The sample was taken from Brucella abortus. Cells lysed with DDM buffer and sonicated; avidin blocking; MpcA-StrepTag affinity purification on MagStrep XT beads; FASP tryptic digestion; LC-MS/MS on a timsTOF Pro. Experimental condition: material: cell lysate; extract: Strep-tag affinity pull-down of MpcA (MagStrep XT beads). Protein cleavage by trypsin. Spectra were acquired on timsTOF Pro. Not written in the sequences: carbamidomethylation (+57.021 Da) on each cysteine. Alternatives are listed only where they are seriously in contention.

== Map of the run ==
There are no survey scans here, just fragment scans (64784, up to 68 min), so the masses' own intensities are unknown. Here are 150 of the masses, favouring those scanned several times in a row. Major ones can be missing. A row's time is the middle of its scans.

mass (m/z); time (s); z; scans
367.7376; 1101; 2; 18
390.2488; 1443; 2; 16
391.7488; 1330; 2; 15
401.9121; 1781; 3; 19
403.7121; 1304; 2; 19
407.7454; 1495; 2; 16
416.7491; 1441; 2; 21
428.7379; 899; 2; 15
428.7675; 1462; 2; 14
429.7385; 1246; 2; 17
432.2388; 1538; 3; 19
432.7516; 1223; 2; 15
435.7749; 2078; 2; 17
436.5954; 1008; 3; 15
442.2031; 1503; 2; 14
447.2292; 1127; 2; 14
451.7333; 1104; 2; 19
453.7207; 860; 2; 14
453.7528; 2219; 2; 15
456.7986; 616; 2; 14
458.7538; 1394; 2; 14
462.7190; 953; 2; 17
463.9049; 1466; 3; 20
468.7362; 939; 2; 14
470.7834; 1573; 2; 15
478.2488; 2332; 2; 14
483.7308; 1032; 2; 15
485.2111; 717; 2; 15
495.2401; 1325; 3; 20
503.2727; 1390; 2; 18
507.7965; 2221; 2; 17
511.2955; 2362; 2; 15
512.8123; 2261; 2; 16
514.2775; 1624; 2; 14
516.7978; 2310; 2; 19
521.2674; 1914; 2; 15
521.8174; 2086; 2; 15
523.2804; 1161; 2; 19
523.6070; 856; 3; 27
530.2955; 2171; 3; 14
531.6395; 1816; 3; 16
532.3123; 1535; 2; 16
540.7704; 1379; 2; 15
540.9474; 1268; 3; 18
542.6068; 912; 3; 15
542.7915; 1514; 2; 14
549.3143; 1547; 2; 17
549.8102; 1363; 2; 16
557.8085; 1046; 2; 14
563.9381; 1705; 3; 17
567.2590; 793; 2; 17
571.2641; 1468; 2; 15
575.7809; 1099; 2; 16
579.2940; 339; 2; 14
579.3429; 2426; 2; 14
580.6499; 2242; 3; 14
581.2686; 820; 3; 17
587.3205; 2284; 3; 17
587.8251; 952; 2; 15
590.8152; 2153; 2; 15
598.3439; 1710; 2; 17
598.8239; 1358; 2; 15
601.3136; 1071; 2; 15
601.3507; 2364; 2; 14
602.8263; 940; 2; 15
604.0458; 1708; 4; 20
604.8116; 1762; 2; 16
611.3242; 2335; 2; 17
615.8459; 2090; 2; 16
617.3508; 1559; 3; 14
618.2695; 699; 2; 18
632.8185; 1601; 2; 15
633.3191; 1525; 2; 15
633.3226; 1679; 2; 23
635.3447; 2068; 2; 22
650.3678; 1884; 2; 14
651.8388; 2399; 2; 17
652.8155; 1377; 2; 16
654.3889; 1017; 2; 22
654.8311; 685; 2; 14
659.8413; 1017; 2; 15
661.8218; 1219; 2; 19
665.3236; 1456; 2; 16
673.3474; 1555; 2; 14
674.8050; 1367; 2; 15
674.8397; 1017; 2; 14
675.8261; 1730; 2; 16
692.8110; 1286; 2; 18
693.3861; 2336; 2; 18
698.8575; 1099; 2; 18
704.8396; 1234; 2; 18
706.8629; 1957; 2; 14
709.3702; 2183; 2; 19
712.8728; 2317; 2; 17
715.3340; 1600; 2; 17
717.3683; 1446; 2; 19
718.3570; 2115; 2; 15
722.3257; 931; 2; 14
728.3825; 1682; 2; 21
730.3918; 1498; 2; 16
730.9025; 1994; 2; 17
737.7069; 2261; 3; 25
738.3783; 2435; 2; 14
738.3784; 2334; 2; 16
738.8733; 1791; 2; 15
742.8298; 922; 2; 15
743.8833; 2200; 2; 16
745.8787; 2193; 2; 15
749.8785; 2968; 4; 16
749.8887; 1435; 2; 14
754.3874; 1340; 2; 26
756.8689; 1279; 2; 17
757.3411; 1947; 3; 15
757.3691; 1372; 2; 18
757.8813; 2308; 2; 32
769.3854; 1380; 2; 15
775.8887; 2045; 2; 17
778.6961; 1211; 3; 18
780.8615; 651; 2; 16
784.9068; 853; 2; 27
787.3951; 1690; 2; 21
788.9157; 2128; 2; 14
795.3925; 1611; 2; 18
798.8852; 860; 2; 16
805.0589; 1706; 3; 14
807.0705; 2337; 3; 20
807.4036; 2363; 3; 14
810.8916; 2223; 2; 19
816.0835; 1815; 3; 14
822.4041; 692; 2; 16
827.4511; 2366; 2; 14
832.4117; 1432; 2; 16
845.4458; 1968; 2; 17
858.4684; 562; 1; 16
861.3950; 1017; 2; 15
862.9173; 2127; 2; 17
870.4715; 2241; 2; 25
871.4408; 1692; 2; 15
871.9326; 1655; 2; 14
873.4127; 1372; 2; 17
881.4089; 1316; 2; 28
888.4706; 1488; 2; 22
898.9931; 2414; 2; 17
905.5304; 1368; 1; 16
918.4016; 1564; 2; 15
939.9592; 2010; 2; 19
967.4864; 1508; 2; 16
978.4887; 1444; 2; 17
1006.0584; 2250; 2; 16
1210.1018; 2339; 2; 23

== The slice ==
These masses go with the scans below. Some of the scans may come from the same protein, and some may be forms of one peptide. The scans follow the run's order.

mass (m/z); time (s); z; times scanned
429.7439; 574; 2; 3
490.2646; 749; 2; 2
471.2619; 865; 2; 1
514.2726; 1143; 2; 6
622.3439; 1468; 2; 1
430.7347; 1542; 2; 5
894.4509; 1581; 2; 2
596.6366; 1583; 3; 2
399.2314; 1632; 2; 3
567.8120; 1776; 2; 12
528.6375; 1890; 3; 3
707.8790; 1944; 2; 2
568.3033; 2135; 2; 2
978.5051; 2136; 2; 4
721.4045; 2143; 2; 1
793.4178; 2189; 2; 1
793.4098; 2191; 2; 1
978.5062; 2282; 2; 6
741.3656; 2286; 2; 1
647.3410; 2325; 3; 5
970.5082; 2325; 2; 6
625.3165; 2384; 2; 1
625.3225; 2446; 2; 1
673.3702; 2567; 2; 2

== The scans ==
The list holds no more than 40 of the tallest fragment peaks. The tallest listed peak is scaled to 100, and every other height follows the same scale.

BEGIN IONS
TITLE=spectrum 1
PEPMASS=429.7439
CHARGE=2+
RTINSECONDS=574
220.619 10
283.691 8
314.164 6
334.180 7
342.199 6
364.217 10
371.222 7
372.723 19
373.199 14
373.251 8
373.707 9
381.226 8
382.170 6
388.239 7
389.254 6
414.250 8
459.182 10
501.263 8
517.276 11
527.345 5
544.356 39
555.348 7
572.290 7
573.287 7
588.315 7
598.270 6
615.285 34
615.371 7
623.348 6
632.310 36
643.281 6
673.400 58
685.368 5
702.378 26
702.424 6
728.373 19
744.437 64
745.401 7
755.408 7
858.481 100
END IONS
Fragment ions:
m/z 388.239: y3
m/z 517.276: y4
m/z 632.310: y5
m/z 745.401: y6
m/z 373.199: y6++
m/z 342.199: b3
m/z 615.285: y5-NH3
m/z 728.373: y6-NH3
m/z 334.180: b6-NH3++
Peptide matches: {"LLDEGRR": "good"}
Looks chimeric with: LAEIKQR (2+, m/z 429.26): y4 544.356, b5 555.348, y5 673.400, y6 744.437

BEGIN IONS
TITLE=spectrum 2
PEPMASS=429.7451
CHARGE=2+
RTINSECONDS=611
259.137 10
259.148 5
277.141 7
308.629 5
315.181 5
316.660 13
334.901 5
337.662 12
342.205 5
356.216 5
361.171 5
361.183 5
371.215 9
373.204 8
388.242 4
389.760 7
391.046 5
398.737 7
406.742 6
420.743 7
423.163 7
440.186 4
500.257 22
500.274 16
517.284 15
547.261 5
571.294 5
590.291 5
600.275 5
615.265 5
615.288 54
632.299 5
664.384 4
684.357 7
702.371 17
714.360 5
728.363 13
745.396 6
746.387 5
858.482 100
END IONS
Same precursor as scan 1. Recurring here: that scan's b3, y3, y4, y5, y6 and y6++.
Fragment ions:
m/z 388.242: y3
m/z 517.284: y4
m/z 259.148: y4++
m/z 632.299: y5
m/z 316.660: y5++
m/z 745.396: y6
m/z 373.204: y6++
m/z 342.205: b3
m/z 684.357: b6
m/z 371.215: y3-NH3
m/z 500.257: y4-NH3
m/z 615.288: y5-NH3
m/z 728.363: y6-NH3
m/z 420.743: p-H2O++
m/z 858.482: p
Peptide matches: {"LLDEGRR": "firm"}

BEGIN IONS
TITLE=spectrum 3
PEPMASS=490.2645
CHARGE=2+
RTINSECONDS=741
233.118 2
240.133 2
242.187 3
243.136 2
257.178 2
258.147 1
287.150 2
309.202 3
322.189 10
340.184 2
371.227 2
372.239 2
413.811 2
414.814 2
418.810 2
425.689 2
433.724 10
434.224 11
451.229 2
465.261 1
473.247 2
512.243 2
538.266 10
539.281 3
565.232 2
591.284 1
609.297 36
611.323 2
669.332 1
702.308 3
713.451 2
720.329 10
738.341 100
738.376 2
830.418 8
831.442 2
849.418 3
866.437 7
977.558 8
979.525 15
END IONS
Fragment ions:
m/z 322.189: y2
m/z 451.229: y3
m/z 538.266: y4
m/z 609.297: y5
m/z 738.341: y6
m/z 866.437: y7
m/z 433.724: y7++
m/z 242.187: b2
m/z 371.227: b3
m/z 591.284: y5-H2O
m/z 720.329: y6-H2O
m/z 849.418: y7-NH3
m/z 979.525: p
m/z 240.133: internal KE-H2O
m/z 258.147: internal KE
Peptide matches: {"LKEASEFR": "firm"}

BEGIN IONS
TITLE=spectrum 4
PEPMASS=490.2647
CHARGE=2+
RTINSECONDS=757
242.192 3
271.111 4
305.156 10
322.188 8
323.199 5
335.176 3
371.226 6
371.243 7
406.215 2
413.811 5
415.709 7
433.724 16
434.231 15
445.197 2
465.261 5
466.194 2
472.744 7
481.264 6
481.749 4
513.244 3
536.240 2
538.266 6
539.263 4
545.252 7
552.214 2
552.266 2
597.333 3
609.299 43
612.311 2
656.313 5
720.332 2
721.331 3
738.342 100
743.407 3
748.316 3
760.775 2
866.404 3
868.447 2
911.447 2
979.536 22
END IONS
Same precursor as scan 3 and at about the same time. The peaks in common include scan 3's b3, y2, y4, y5, y6 and y7++.
Fragment ions:
m/z 322.188: y2
m/z 538.266: y4
m/z 609.299: y5
m/z 305.156: y5++
m/z 738.342: y6
m/z 433.724: y7++
m/z 371.226: b3
m/z 720.332: y6-H2O
m/z 481.264: p-H2O++
m/z 481.749: p-NH3++
Peptide matches: {"LKEASEFR": "firm"}

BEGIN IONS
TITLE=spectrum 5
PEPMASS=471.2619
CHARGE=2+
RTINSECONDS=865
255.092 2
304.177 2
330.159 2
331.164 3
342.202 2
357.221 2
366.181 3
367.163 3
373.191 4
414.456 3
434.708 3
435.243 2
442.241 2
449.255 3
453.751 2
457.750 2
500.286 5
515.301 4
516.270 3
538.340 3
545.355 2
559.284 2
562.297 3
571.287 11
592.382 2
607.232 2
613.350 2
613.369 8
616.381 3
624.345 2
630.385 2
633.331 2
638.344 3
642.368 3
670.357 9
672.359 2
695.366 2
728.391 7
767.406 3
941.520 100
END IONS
Fragment ions:
m/z 500.286: y4
m/z 613.369: y5
m/z 728.391: y6
m/z 442.241: b4
m/z 571.287: b5
m/z 670.357: b6
m/z 767.406: b7
m/z 941.520: p
m/z 342.202: internal IEV
Peptide matches: {"GRDIEVPR": "firm"}

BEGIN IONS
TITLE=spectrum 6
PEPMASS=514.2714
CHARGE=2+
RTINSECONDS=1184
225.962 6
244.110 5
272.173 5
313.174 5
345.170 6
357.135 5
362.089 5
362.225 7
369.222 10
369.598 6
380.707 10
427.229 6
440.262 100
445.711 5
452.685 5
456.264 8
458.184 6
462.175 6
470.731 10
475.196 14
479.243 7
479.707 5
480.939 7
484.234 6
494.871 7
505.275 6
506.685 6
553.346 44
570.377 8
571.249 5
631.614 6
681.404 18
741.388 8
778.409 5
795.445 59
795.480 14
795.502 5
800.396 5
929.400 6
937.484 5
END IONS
Fragment ions:
m/z 272.173: y2
m/z 440.262: y4
m/z 553.346: y5
m/z 681.404: y6
m/z 795.445: y7
m/z 475.196: b4
m/z 571.249: b5-NH3
Peptide matches: {"TMNQIPAPR": "firm"}

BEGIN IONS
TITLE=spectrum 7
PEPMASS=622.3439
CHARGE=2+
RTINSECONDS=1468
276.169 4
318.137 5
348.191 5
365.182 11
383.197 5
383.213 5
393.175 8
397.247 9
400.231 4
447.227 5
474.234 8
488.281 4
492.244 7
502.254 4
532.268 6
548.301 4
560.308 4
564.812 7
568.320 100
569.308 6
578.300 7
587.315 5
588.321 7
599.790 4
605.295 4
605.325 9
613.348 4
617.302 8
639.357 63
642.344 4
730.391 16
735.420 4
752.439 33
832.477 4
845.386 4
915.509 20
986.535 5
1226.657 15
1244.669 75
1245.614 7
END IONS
Fragment ions:
m/z 400.231: y4
m/z 568.320: y6
m/z 639.357: y7
m/z 752.439: y8
m/z 915.509: y9
m/z 986.535: y10
m/z 492.244: b5
m/z 605.325: b6
m/z 383.197: y4-NH3
m/z 735.420: y8-NH3
m/z 474.234: b5-H2O
m/z 587.315: b6-H2O
m/z 613.348: p-H2O++
m/z 348.191: internal AYL
m/z 393.175: internal GTAY
Peptide matches: {"VGTAYLAPAPGAR": "firm"}

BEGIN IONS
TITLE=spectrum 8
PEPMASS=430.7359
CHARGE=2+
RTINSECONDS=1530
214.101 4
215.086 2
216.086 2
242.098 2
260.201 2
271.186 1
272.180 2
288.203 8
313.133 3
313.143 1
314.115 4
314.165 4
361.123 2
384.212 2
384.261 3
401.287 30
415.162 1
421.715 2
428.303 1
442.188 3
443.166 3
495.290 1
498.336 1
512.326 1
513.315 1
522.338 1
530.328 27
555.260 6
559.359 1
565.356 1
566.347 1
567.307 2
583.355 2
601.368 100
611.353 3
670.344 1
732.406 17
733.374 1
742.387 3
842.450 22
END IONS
Fragment ions:
m/z 288.203: y2
m/z 401.287: y3
m/z 530.328: y4
m/z 601.368: y5
m/z 732.406: y6
m/z 384.261: y3-NH3
m/z 583.355: y5-H2O
m/z 242.098: b2-H2O
m/z 313.133: b3-H2O
m/z 314.115: b3-NH3
m/z 555.260: b5-H2O
Peptide matches: {"QMAELLR": "firm"}

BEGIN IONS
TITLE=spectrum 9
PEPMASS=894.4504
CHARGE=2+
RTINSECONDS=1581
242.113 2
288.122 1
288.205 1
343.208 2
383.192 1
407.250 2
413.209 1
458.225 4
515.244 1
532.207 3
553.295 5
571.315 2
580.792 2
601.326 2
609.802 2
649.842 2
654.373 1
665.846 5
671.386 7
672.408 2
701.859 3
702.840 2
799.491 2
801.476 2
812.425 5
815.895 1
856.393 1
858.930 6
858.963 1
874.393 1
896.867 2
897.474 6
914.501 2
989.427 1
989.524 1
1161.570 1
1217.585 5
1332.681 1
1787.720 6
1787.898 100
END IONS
Fragment ions:
m/z 288.205: y2
m/z 671.386: y6
m/z 799.491: y7
m/z 914.501: y8
m/z 580.792: y10++
m/z 1217.585: y11
m/z 665.846: y12++
m/z 858.930: y16++
m/z 288.122: b3
m/z 458.225: b5
m/z 571.315: b6
m/z 874.393: b9
m/z 989.427: b10
m/z 897.474: y8-NH3
m/z 553.295: b6-H2O
m/z 856.393: b9-H2O
m/z 1787.898: p
Peptide matches: {"ASEVAIGMDDKPSQALR": "firm"}

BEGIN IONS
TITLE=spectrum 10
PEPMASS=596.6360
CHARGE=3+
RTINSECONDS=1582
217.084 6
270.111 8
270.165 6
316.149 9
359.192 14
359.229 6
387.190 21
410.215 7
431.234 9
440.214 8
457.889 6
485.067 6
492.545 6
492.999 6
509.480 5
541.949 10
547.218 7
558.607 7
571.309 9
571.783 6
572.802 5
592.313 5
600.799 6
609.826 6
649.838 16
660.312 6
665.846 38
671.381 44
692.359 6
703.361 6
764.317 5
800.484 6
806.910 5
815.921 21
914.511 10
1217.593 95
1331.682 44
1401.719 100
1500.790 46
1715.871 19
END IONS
Same neutral mass as scan 9, in a different charge state and at about the same time. Shared peaks include that scan's b6, y6, y8, y11 and y12++.
Fragment ions:
m/z 671.381: y6
m/z 914.511: y8
m/z 1217.593: y11
m/z 665.846: y12++
m/z 1401.719: y13
m/z 1500.790: y14
m/z 387.190: b4
m/z 571.309: b6
m/z 571.783: y10-H2O++
m/z 600.799: y11-NH3++
m/z 692.359: y13-H2O++
m/z 806.910: y15-NH3++
m/z 270.111: b3-H2O
m/z 440.214: b5-H2O
m/z 359.192: a4
m/z 217.084: internal SE
m/z 316.149: internal SEV
Peptide matches: {"ASEVAIGMDDKPSQALR": "good"}

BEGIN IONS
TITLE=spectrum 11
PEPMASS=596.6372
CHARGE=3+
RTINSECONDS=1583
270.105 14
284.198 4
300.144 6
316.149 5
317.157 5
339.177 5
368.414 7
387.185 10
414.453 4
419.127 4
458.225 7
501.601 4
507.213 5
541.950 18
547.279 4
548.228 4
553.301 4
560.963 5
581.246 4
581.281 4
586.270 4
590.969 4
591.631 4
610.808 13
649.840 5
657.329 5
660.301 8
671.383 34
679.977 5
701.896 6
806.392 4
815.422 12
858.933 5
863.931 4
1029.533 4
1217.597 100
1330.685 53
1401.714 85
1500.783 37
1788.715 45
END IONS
Same neutral mass as scan 9, in a different charge state and at about the same time. The peaks in common include that scan's b5, y6, y11 and y16++.
Fragment ions:
m/z 671.383: y6
m/z 1029.533: y9
m/z 1217.597: y11
m/z 1330.685: y12
m/z 1401.714: y13
m/z 1500.783: y14
m/z 815.422: y15++
m/z 858.933: y16++
m/z 387.185: b4
m/z 458.225: b5
m/z 657.329: y12-NH3++
m/z 270.105: b3-H2O
m/z 553.301: b6-H2O
m/z 590.969: p-NH3+++
m/z 284.198: internal VAI
m/z 316.149: internal SEV
Peptide matches: {"ASEVAIGMDDKPSQALR": "firm"}

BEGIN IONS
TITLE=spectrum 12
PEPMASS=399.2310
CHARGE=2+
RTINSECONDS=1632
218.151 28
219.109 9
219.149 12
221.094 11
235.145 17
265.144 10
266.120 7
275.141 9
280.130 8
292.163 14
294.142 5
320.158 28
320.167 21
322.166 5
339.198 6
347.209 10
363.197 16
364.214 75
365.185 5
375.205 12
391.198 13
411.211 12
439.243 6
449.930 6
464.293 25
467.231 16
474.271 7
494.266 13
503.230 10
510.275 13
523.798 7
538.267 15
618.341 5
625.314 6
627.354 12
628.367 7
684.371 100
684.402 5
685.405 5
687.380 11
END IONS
Fragment ions:
m/z 218.151: y2
m/z 464.293: y4
m/z 627.354: y5
m/z 684.371: y6
m/z 347.209: y3-H2O
m/z 320.158: internal GYV
m/z 467.231: internal GYVF
Peptide matches: {"IGYVFAK": "good"}

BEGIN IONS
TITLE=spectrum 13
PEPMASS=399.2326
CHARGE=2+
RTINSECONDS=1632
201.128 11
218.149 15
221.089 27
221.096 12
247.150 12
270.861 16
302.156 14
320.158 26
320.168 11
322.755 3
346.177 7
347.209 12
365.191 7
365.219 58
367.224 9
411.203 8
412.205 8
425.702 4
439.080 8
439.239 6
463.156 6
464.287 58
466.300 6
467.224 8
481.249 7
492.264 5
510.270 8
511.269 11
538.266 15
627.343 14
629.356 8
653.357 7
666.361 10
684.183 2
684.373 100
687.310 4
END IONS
The same precursor as scan 12 and at about the same time. Recurring here: that scan's y2, y4, y5 and y6.
Fragment ions:
m/z 218.149: y2
m/z 365.219: y3
m/z 464.287: y4
m/z 627.343: y5
m/z 684.373: y6
m/z 347.209: y3-H2O
m/z 320.158: internal GYV
Peptide matches: {"IGYVFAK": "firm"}

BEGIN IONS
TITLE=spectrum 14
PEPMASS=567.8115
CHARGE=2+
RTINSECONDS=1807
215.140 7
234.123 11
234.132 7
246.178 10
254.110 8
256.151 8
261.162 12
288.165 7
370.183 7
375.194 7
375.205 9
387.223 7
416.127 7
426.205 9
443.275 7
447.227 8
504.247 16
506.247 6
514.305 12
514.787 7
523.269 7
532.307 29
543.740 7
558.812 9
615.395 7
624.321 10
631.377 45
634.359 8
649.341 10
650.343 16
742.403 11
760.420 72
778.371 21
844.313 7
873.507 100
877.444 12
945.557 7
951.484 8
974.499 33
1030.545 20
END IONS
Fragment ions:
m/z 246.178: y2
m/z 532.307: y5
m/z 631.377: y6
m/z 760.420: y7
m/z 873.507: y8
m/z 375.205: b3
m/z 504.247: b4
m/z 514.305: y5-H2O
m/z 742.403: y7-H2O
m/z 234.123: a2
m/z 558.812: p-H2O++
m/z 261.162: internal FI
Peptide matches: {"NFIEVGTQVK": "firm"}

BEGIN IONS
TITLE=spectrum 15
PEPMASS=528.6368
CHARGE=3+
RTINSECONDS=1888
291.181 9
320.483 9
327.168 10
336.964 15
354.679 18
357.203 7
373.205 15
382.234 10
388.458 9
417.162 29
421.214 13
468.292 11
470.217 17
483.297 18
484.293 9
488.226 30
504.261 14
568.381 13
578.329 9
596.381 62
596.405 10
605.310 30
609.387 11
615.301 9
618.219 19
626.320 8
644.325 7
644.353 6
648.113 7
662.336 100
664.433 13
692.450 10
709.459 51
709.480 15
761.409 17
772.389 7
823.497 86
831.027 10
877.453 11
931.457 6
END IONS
Fragment ions:
m/z 504.261: y4
m/z 605.310: y5
m/z 662.336: y6
m/z 761.409: y7
m/z 483.297: b5
m/z 596.381: b6
m/z 709.459: b7
m/z 823.497: b8
m/z 644.325: y6-H2O
m/z 568.381: a6
m/z 417.162: internal GTEE
Peptide matches: {"KPTVGLLNVGTEEVK": "firm"}

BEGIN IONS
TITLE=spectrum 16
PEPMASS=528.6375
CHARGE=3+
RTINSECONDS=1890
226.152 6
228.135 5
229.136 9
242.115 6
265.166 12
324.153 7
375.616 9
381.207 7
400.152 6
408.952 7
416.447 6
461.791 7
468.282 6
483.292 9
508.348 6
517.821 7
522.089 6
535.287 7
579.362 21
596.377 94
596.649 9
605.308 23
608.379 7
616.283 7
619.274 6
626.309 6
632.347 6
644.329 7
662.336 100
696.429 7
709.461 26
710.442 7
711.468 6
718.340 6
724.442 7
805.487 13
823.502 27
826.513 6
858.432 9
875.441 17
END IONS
Same precursor as scan 15 and at about the same time. Recurring here: that scan's b5, b6, b7, b8, y5 and y6.
Fragment ions:
m/z 605.308: y5
m/z 662.336: y6
m/z 381.207: y7++
m/z 875.441: y8
m/z 226.152: b2
m/z 483.292: b5
m/z 596.377: b6
m/z 709.461: b7
m/z 823.502: b8
m/z 461.791: b9++
m/z 644.329: y6-H2O
m/z 858.432: y8-NH3
m/z 805.487: b8-H2O
m/z 228.135: internal LN
m/z 468.282: internal PTVGL
Peptide matches: {"KPTVGLLNVGTEEVK": "firm"}

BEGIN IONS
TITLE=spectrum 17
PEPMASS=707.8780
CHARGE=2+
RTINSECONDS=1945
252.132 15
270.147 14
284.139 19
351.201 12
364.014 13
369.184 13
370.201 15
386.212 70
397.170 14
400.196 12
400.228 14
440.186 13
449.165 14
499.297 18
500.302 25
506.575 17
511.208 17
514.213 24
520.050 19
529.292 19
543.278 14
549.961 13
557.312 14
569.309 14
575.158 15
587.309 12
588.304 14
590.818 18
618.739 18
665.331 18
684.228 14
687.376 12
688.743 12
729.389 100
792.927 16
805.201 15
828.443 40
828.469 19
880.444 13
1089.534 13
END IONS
Fragment ions:
m/z 386.212: y3
m/z 499.297: y4
m/z 729.389: y6
m/z 828.469: y7
m/z 587.309: b6
m/z 369.184: y3-NH3
m/z 270.147: b3-H2O
Peptide matches: {"LSSEGLVETLPNR": "good"}

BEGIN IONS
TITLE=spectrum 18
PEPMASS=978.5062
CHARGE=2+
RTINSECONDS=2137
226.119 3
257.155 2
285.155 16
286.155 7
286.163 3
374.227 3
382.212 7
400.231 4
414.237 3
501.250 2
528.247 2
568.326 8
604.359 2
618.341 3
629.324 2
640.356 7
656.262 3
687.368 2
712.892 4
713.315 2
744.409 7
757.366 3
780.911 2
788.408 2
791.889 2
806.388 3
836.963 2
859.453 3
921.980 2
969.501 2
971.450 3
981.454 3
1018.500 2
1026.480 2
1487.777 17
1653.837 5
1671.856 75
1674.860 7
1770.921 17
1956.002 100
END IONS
Fragment ions:
m/z 400.231: y4
m/z 568.326: y6
m/z 1487.777: y15
m/z 1671.856: y17
m/z 1770.921: y18
m/z 285.155: b3
m/z 382.212: b4
m/z 713.315: b7
m/z 1653.837: b17
m/z 286.155: y3-NH3
m/z 969.501: p-H2O++
m/z 1956.002: p
m/z 226.119: internal APG
m/z 528.247: internal PSPM(ox)V
Peptide matches: {"NAVPSPM(ox)VGTAYLAPAPGAR": "good"}

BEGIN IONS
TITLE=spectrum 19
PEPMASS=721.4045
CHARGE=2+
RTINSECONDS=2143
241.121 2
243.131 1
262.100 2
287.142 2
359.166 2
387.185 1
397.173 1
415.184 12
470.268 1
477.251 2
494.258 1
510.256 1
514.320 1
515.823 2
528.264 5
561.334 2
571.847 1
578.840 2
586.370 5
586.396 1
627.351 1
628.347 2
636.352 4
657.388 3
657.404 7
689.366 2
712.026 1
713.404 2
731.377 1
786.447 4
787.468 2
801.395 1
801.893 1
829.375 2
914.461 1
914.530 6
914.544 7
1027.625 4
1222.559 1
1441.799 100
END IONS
Fragment ions:
m/z 586.370: y5
m/z 657.404: y6
m/z 786.447: y7
m/z 914.544: y8
m/z 1027.625: y9
m/z 514.320: y9++
m/z 578.840: y10++
m/z 636.352: y11++
m/z 415.184: b4
m/z 528.264: b5
m/z 627.351: y11-H2O++
m/z 397.173: b4-H2O
m/z 510.256: b5-H2O
m/z 387.185: a4
m/z 1441.799: p
Peptide matches: {"GLDEIKEAGQILR": "firm"}

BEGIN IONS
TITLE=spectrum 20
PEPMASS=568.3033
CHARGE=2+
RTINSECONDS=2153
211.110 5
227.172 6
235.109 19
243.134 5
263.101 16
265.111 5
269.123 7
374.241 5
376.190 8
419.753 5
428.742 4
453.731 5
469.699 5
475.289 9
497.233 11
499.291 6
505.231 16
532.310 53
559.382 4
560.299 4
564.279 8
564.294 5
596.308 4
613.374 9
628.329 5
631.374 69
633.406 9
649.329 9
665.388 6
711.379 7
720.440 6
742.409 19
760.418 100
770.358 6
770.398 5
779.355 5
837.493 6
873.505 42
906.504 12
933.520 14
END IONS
Relative to scan 14, the neutral mass is about 0.98 Da heavier. The peaks in common include scan 14's y5, y6, y7 and y8. Moved by the same mass: that scan's b3 to 376.190, b4 to 505.231.
Fragment ions:
m/z 374.241: y3
m/z 475.289: y4
m/z 532.310: y5
m/z 631.374: y6
m/z 760.418: y7
m/z 873.505: y8
m/z 263.101: b2
m/z 376.190: b3
m/z 505.231: b4
m/z 613.374: y6-H2O
m/z 742.409: y7-H2O
m/z 428.742: y8-NH3++
m/z 235.109: a2
m/z 243.134: internal IE
Peptide matches: {"N(deam)FIEVGTQVK": "firm"}

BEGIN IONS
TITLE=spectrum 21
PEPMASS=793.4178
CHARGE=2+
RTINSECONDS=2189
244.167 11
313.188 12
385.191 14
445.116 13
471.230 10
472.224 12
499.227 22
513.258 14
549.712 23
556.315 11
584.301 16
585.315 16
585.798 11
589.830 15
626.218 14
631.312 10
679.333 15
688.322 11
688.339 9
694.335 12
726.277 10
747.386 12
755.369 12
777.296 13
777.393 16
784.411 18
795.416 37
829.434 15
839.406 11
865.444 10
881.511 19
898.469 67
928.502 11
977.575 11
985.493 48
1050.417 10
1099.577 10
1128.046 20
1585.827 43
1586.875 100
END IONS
Fragment ions:
m/z 631.312: y5
m/z 688.322: y6
m/z 898.469: y8
m/z 985.493: y9
m/z 471.230: b4-NH3
m/z 584.301: b5-NH3
m/z 784.411: p-H2O++
m/z 1585.827: p
Peptide matches: {"QPVYLSPLGPETER": "good"}

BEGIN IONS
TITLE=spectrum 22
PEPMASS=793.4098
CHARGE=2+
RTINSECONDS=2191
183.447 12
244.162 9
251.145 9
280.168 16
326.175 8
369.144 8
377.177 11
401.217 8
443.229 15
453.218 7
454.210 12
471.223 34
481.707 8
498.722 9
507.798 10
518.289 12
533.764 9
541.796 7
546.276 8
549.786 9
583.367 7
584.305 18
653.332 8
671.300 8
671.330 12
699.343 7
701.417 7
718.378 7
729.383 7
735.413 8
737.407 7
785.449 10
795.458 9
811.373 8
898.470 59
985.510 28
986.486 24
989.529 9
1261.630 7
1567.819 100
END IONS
Fragment ions:
m/z 898.470: y8
m/z 985.510: y9
m/z 549.786: y10++
m/z 1261.630: y11
m/z 729.383: y13++
m/z 671.300: y6-NH3
m/z 471.223: b4-NH3
m/z 584.305: b5-NH3
m/z 671.330: b6-NH3
Peptide matches: {"QPVYLSPLGPETER": "good"}

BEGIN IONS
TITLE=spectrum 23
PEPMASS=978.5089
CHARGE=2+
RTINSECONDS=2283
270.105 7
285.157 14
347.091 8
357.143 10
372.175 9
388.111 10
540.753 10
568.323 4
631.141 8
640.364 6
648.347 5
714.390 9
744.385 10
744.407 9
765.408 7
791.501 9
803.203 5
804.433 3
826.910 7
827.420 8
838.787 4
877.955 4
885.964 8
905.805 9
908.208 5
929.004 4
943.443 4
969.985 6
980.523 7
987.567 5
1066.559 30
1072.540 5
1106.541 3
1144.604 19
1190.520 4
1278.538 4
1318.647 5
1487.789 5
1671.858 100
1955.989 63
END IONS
The same precursor as scan 18, but 2 min later. The peaks in common include that scan's b3, y6, y15 and y17.
Fragment ions:
m/z 568.323: y6
m/z 1144.604: y12
m/z 1487.789: y15
m/z 744.385: y15++
m/z 1671.858: y17
m/z 885.964: y18++
m/z 285.157: b3
m/z 827.420: y17-H2O++
m/z 969.985: p-NH3++
Peptide matches: {"NAVPSPM(ox)VGTAYLAPAPGAR": "good"}

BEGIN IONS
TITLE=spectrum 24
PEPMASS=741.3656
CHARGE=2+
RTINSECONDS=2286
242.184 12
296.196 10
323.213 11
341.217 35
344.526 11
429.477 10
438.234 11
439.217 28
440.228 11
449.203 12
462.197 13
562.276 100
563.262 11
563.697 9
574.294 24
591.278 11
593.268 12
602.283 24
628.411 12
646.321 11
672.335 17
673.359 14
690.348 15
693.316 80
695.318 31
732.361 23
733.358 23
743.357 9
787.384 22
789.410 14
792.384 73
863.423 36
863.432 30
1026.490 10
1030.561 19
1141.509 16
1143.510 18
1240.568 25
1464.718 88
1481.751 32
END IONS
Fragment ions:
m/z 562.276: y6
m/z 693.316: y7
m/z 792.384: y8
m/z 863.423: y9
m/z 1026.490: y10
m/z 1141.509: y11
m/z 1240.568: y12
m/z 341.217: b3
m/z 690.348: b6
m/z 789.410: b7
m/z 323.213: b3-H2O
m/z 438.234: b4-H2O
m/z 439.217: b4-NH3
m/z 602.283: b5-NH3
m/z 672.335: b6-H2O
m/z 732.361: p-H2O++
m/z 449.203: internal VDYA
Peptide matches: {"QLVDYAVMGAGMAR": "firm"}

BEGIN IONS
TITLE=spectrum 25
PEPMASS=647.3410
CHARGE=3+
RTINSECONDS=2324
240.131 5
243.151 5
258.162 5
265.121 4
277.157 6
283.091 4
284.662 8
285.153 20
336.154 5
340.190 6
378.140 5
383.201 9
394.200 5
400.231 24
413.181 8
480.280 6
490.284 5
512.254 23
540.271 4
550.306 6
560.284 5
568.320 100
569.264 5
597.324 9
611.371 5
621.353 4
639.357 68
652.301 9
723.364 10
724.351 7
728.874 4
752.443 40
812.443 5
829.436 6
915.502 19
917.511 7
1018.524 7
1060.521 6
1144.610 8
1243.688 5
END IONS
Relative to scan 18, this peptide measures about 16.00 Da lighter. Recurring here: that scan's b3, y4 and y6.
Fragment ions:
m/z 400.231: y4
m/z 568.320: y6
m/z 284.662: y6++
m/z 639.357: y7
m/z 752.443: y8
m/z 915.502: y9
m/z 1144.610: y12
m/z 1243.688: y13
m/z 285.153: b3
m/z 383.201: y4-NH3
m/z 277.157: internal YL
m/z 336.154: internal TAY
m/z 512.254: internal PSPMV
Peptide matches: {"NAVPSPMVGTAYLAPAPGAR": "good"}

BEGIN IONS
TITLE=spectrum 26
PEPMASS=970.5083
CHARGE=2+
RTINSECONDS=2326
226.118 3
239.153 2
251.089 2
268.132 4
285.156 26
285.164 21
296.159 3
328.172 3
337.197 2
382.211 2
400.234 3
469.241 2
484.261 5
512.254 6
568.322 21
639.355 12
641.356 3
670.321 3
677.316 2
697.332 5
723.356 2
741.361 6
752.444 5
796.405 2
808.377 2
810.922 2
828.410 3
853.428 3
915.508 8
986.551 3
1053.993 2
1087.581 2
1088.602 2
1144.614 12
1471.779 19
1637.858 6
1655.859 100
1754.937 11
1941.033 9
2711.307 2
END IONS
Same neutral mass as scan 25, in a different charge state and at about the same time. The peaks in common include scan 25's b3, y4, y6, y7, y8, y9 and y12.
Fragment ions:
m/z 400.234: y4
m/z 568.322: y6
m/z 639.355: y7
m/z 752.444: y8
m/z 915.508: y9
m/z 986.551: y10
m/z 1087.581: y11
m/z 1144.614: y12
m/z 1471.779: y15
m/z 1655.859: y17
m/z 1754.937: y18
m/z 285.156: b3
m/z 382.211: b4
m/z 469.241: b5
m/z 697.332: b7
m/z 796.405: b8
m/z 853.428: b9
m/z 1637.858: b17
m/z 268.132: b3-NH3
m/z 226.118: internal APG
m/z 328.172: internal PMV
m/z 512.254: internal PSPMV
Peptide matches: {"NAVPSPMVGTAYLAPAPGAR": "firm"}

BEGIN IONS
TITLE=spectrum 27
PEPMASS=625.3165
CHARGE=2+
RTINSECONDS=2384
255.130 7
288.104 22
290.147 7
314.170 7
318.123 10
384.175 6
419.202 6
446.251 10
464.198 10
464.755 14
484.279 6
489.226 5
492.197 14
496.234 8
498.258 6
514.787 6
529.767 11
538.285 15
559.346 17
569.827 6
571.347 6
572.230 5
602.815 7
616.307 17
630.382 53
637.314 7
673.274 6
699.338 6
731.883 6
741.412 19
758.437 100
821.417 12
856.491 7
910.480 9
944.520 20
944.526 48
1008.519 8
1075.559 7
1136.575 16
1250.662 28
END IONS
Fragment ions:
m/z 559.346: y5
m/z 630.382: y6
m/z 758.437: y7
m/z 944.520: y8
m/z 1075.559: y9
m/z 538.285: y9++
m/z 492.197: b4
m/z 741.412: y7-NH3
m/z 529.767: y9-NH3++
m/z 288.104: b3-H2O
m/z 673.274: b6-H2O
m/z 464.198: a4
m/z 616.307: p-H2O++
m/z 314.170: internal AIE
Peptide matches: {"SSMWQAIEAVK": "firm"}

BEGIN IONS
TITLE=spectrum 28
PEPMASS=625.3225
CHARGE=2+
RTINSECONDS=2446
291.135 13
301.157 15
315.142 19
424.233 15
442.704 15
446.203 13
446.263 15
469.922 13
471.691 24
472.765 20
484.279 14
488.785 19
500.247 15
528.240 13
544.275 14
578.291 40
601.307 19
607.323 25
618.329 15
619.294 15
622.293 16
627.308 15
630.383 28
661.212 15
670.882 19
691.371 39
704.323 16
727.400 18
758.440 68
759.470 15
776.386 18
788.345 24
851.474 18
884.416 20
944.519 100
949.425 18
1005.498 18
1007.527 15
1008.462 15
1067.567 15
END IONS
Same precursor as scan 27. Recurring here: scan 27's y6, y7 and y8.
Fragment ions:
m/z 446.263: y4
m/z 630.383: y6
m/z 758.440: y7
m/z 944.519: y8
m/z 472.765: y8++
Peptide matches: {"SSMWQAIEAVK": "good"}

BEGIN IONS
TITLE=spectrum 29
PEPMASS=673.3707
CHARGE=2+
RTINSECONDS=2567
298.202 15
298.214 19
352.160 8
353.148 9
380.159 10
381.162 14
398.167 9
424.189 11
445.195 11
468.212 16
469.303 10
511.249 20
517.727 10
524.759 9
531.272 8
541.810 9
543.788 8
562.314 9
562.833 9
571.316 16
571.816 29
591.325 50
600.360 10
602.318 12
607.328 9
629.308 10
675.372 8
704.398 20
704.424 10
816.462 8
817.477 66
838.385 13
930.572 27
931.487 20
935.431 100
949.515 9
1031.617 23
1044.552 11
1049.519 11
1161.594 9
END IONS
Fragment ions:
m/z 591.325: y5
m/z 704.398: y6
m/z 817.477: y7
m/z 930.572: y8
m/z 1031.617: y9
m/z 398.167: b4-H2O
m/z 511.249: b5-H2O
m/z 469.303: internal LIIE
Peptide matches: {"EGQTLLIIEAMK": "good"}

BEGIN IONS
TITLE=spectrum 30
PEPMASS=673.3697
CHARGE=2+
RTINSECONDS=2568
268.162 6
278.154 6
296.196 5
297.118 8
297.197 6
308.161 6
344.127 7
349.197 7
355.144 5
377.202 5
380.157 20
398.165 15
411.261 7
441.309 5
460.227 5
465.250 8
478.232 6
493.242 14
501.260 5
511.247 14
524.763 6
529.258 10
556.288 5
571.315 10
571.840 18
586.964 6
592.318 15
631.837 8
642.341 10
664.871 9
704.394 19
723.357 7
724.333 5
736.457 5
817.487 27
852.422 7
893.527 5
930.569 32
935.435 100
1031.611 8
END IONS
The same precursor as scan 29 and at about the same time. The peaks in common include scan 29's y6, y7, y8 and y9.
Fragment ions:
m/z 278.154: y2
m/z 349.197: y3
m/z 478.232: y4
m/z 704.394: y6
m/z 817.487: y7
m/z 930.569: y8
m/z 1031.611: y9
m/z 529.258: b5
m/z 642.341: b6
m/z 460.227: y4-H2O
m/z 571.840: y10-NH3++
m/z 297.118: b3-H2O
m/z 398.165: b4-H2O
m/z 511.247: b5-H2O
m/z 664.871: p-NH3++
m/z 441.309: internal TLLI
Peptide matches: {"EGQTLLIIEAMK": "good"}

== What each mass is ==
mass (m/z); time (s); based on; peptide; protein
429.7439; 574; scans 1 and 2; LLDEGRR; Transcriptional regulator, GntR family (F8WJU1)
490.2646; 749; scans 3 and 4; LKEASEFR; plsX
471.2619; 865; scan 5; GRDIEVPR; ATPase, AFG1 family (Q57AW9)
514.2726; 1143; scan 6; TMNQIPAPR; accB
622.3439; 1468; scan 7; VGTAYLAPAPGAR; accB
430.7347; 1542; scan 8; QMAELLR; plsX
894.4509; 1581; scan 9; ASEVAIGMDDKPSQALR; plsX
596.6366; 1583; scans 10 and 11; ASEVAIGMDDKPSQALR; plsX
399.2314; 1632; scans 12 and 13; IGYVFAK; plsX
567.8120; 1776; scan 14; NFIEVGTQVK; accB
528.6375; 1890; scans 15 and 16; KPTVGLLNVGTEEVK; plsX
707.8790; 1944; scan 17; LSSEGLVETLPNR; Transcriptional regulator, GntR family (F8WJU1)
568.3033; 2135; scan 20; N(deam)FIEVGTQVK; accB
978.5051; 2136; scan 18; NAVPSPM(ox)VGTAYLAPAPGAR; accB
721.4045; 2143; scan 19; GLDEIKEAGQILR; plsX
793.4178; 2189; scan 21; QPVYLSPLGPETER; ATPase, AFG1 family (Q57AW9)
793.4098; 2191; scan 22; QPVYLSPLGPETER; ATPase, AFG1 family (Q57AW9)
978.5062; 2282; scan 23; NAVPSPM(ox)VGTAYLAPAPGAR; accB
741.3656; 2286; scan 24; QLVDYAVMGAGMAR; plsX
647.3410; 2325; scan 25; NAVPSPMVGTAYLAPAPGAR; accB
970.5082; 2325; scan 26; NAVPSPMVGTAYLAPAPGAR; accB
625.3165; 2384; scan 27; SSMWQAIEAVK; plsX
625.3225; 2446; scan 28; SSMWQAIEAVK; plsX
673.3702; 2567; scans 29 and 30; EGQTLLIIEAMK; accB

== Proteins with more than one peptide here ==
- Scans 1, 2 and 17: 2 peptides of Transcriptional regulator, GntR family (BruAb2_0941, F8WJU1). These scans cover residues 62-74 and 162-168 of its 233 residues.
- Scans 3, 4, 8, 9, 10, 11, 12, 13, 15, 16, 19, 24, 27 and 28: 8 peptides of Phosphate acyltransferase (plsX, Q57DX5). These scans cover residues 53-77, 83-93, 154-167, 174-201, 247-253 and 264-270 of its 346 residues.
- Scans 5, 21 and 22: 2 peptides of ATPase, AFG1 family (BruAb1_1905, Q57AW9). These scans cover residues 230-243 and 267-274 of its 387 residues.
- Scans 6, 7, 14, 18, 20, 23, 25, 26, 29 and 30: 5 peptides of Biotin carboxyl carrier protein of acetyl-CoA carboxylase (accB, Q57DK2). These scans cover residues 81-131 of its 156 residues.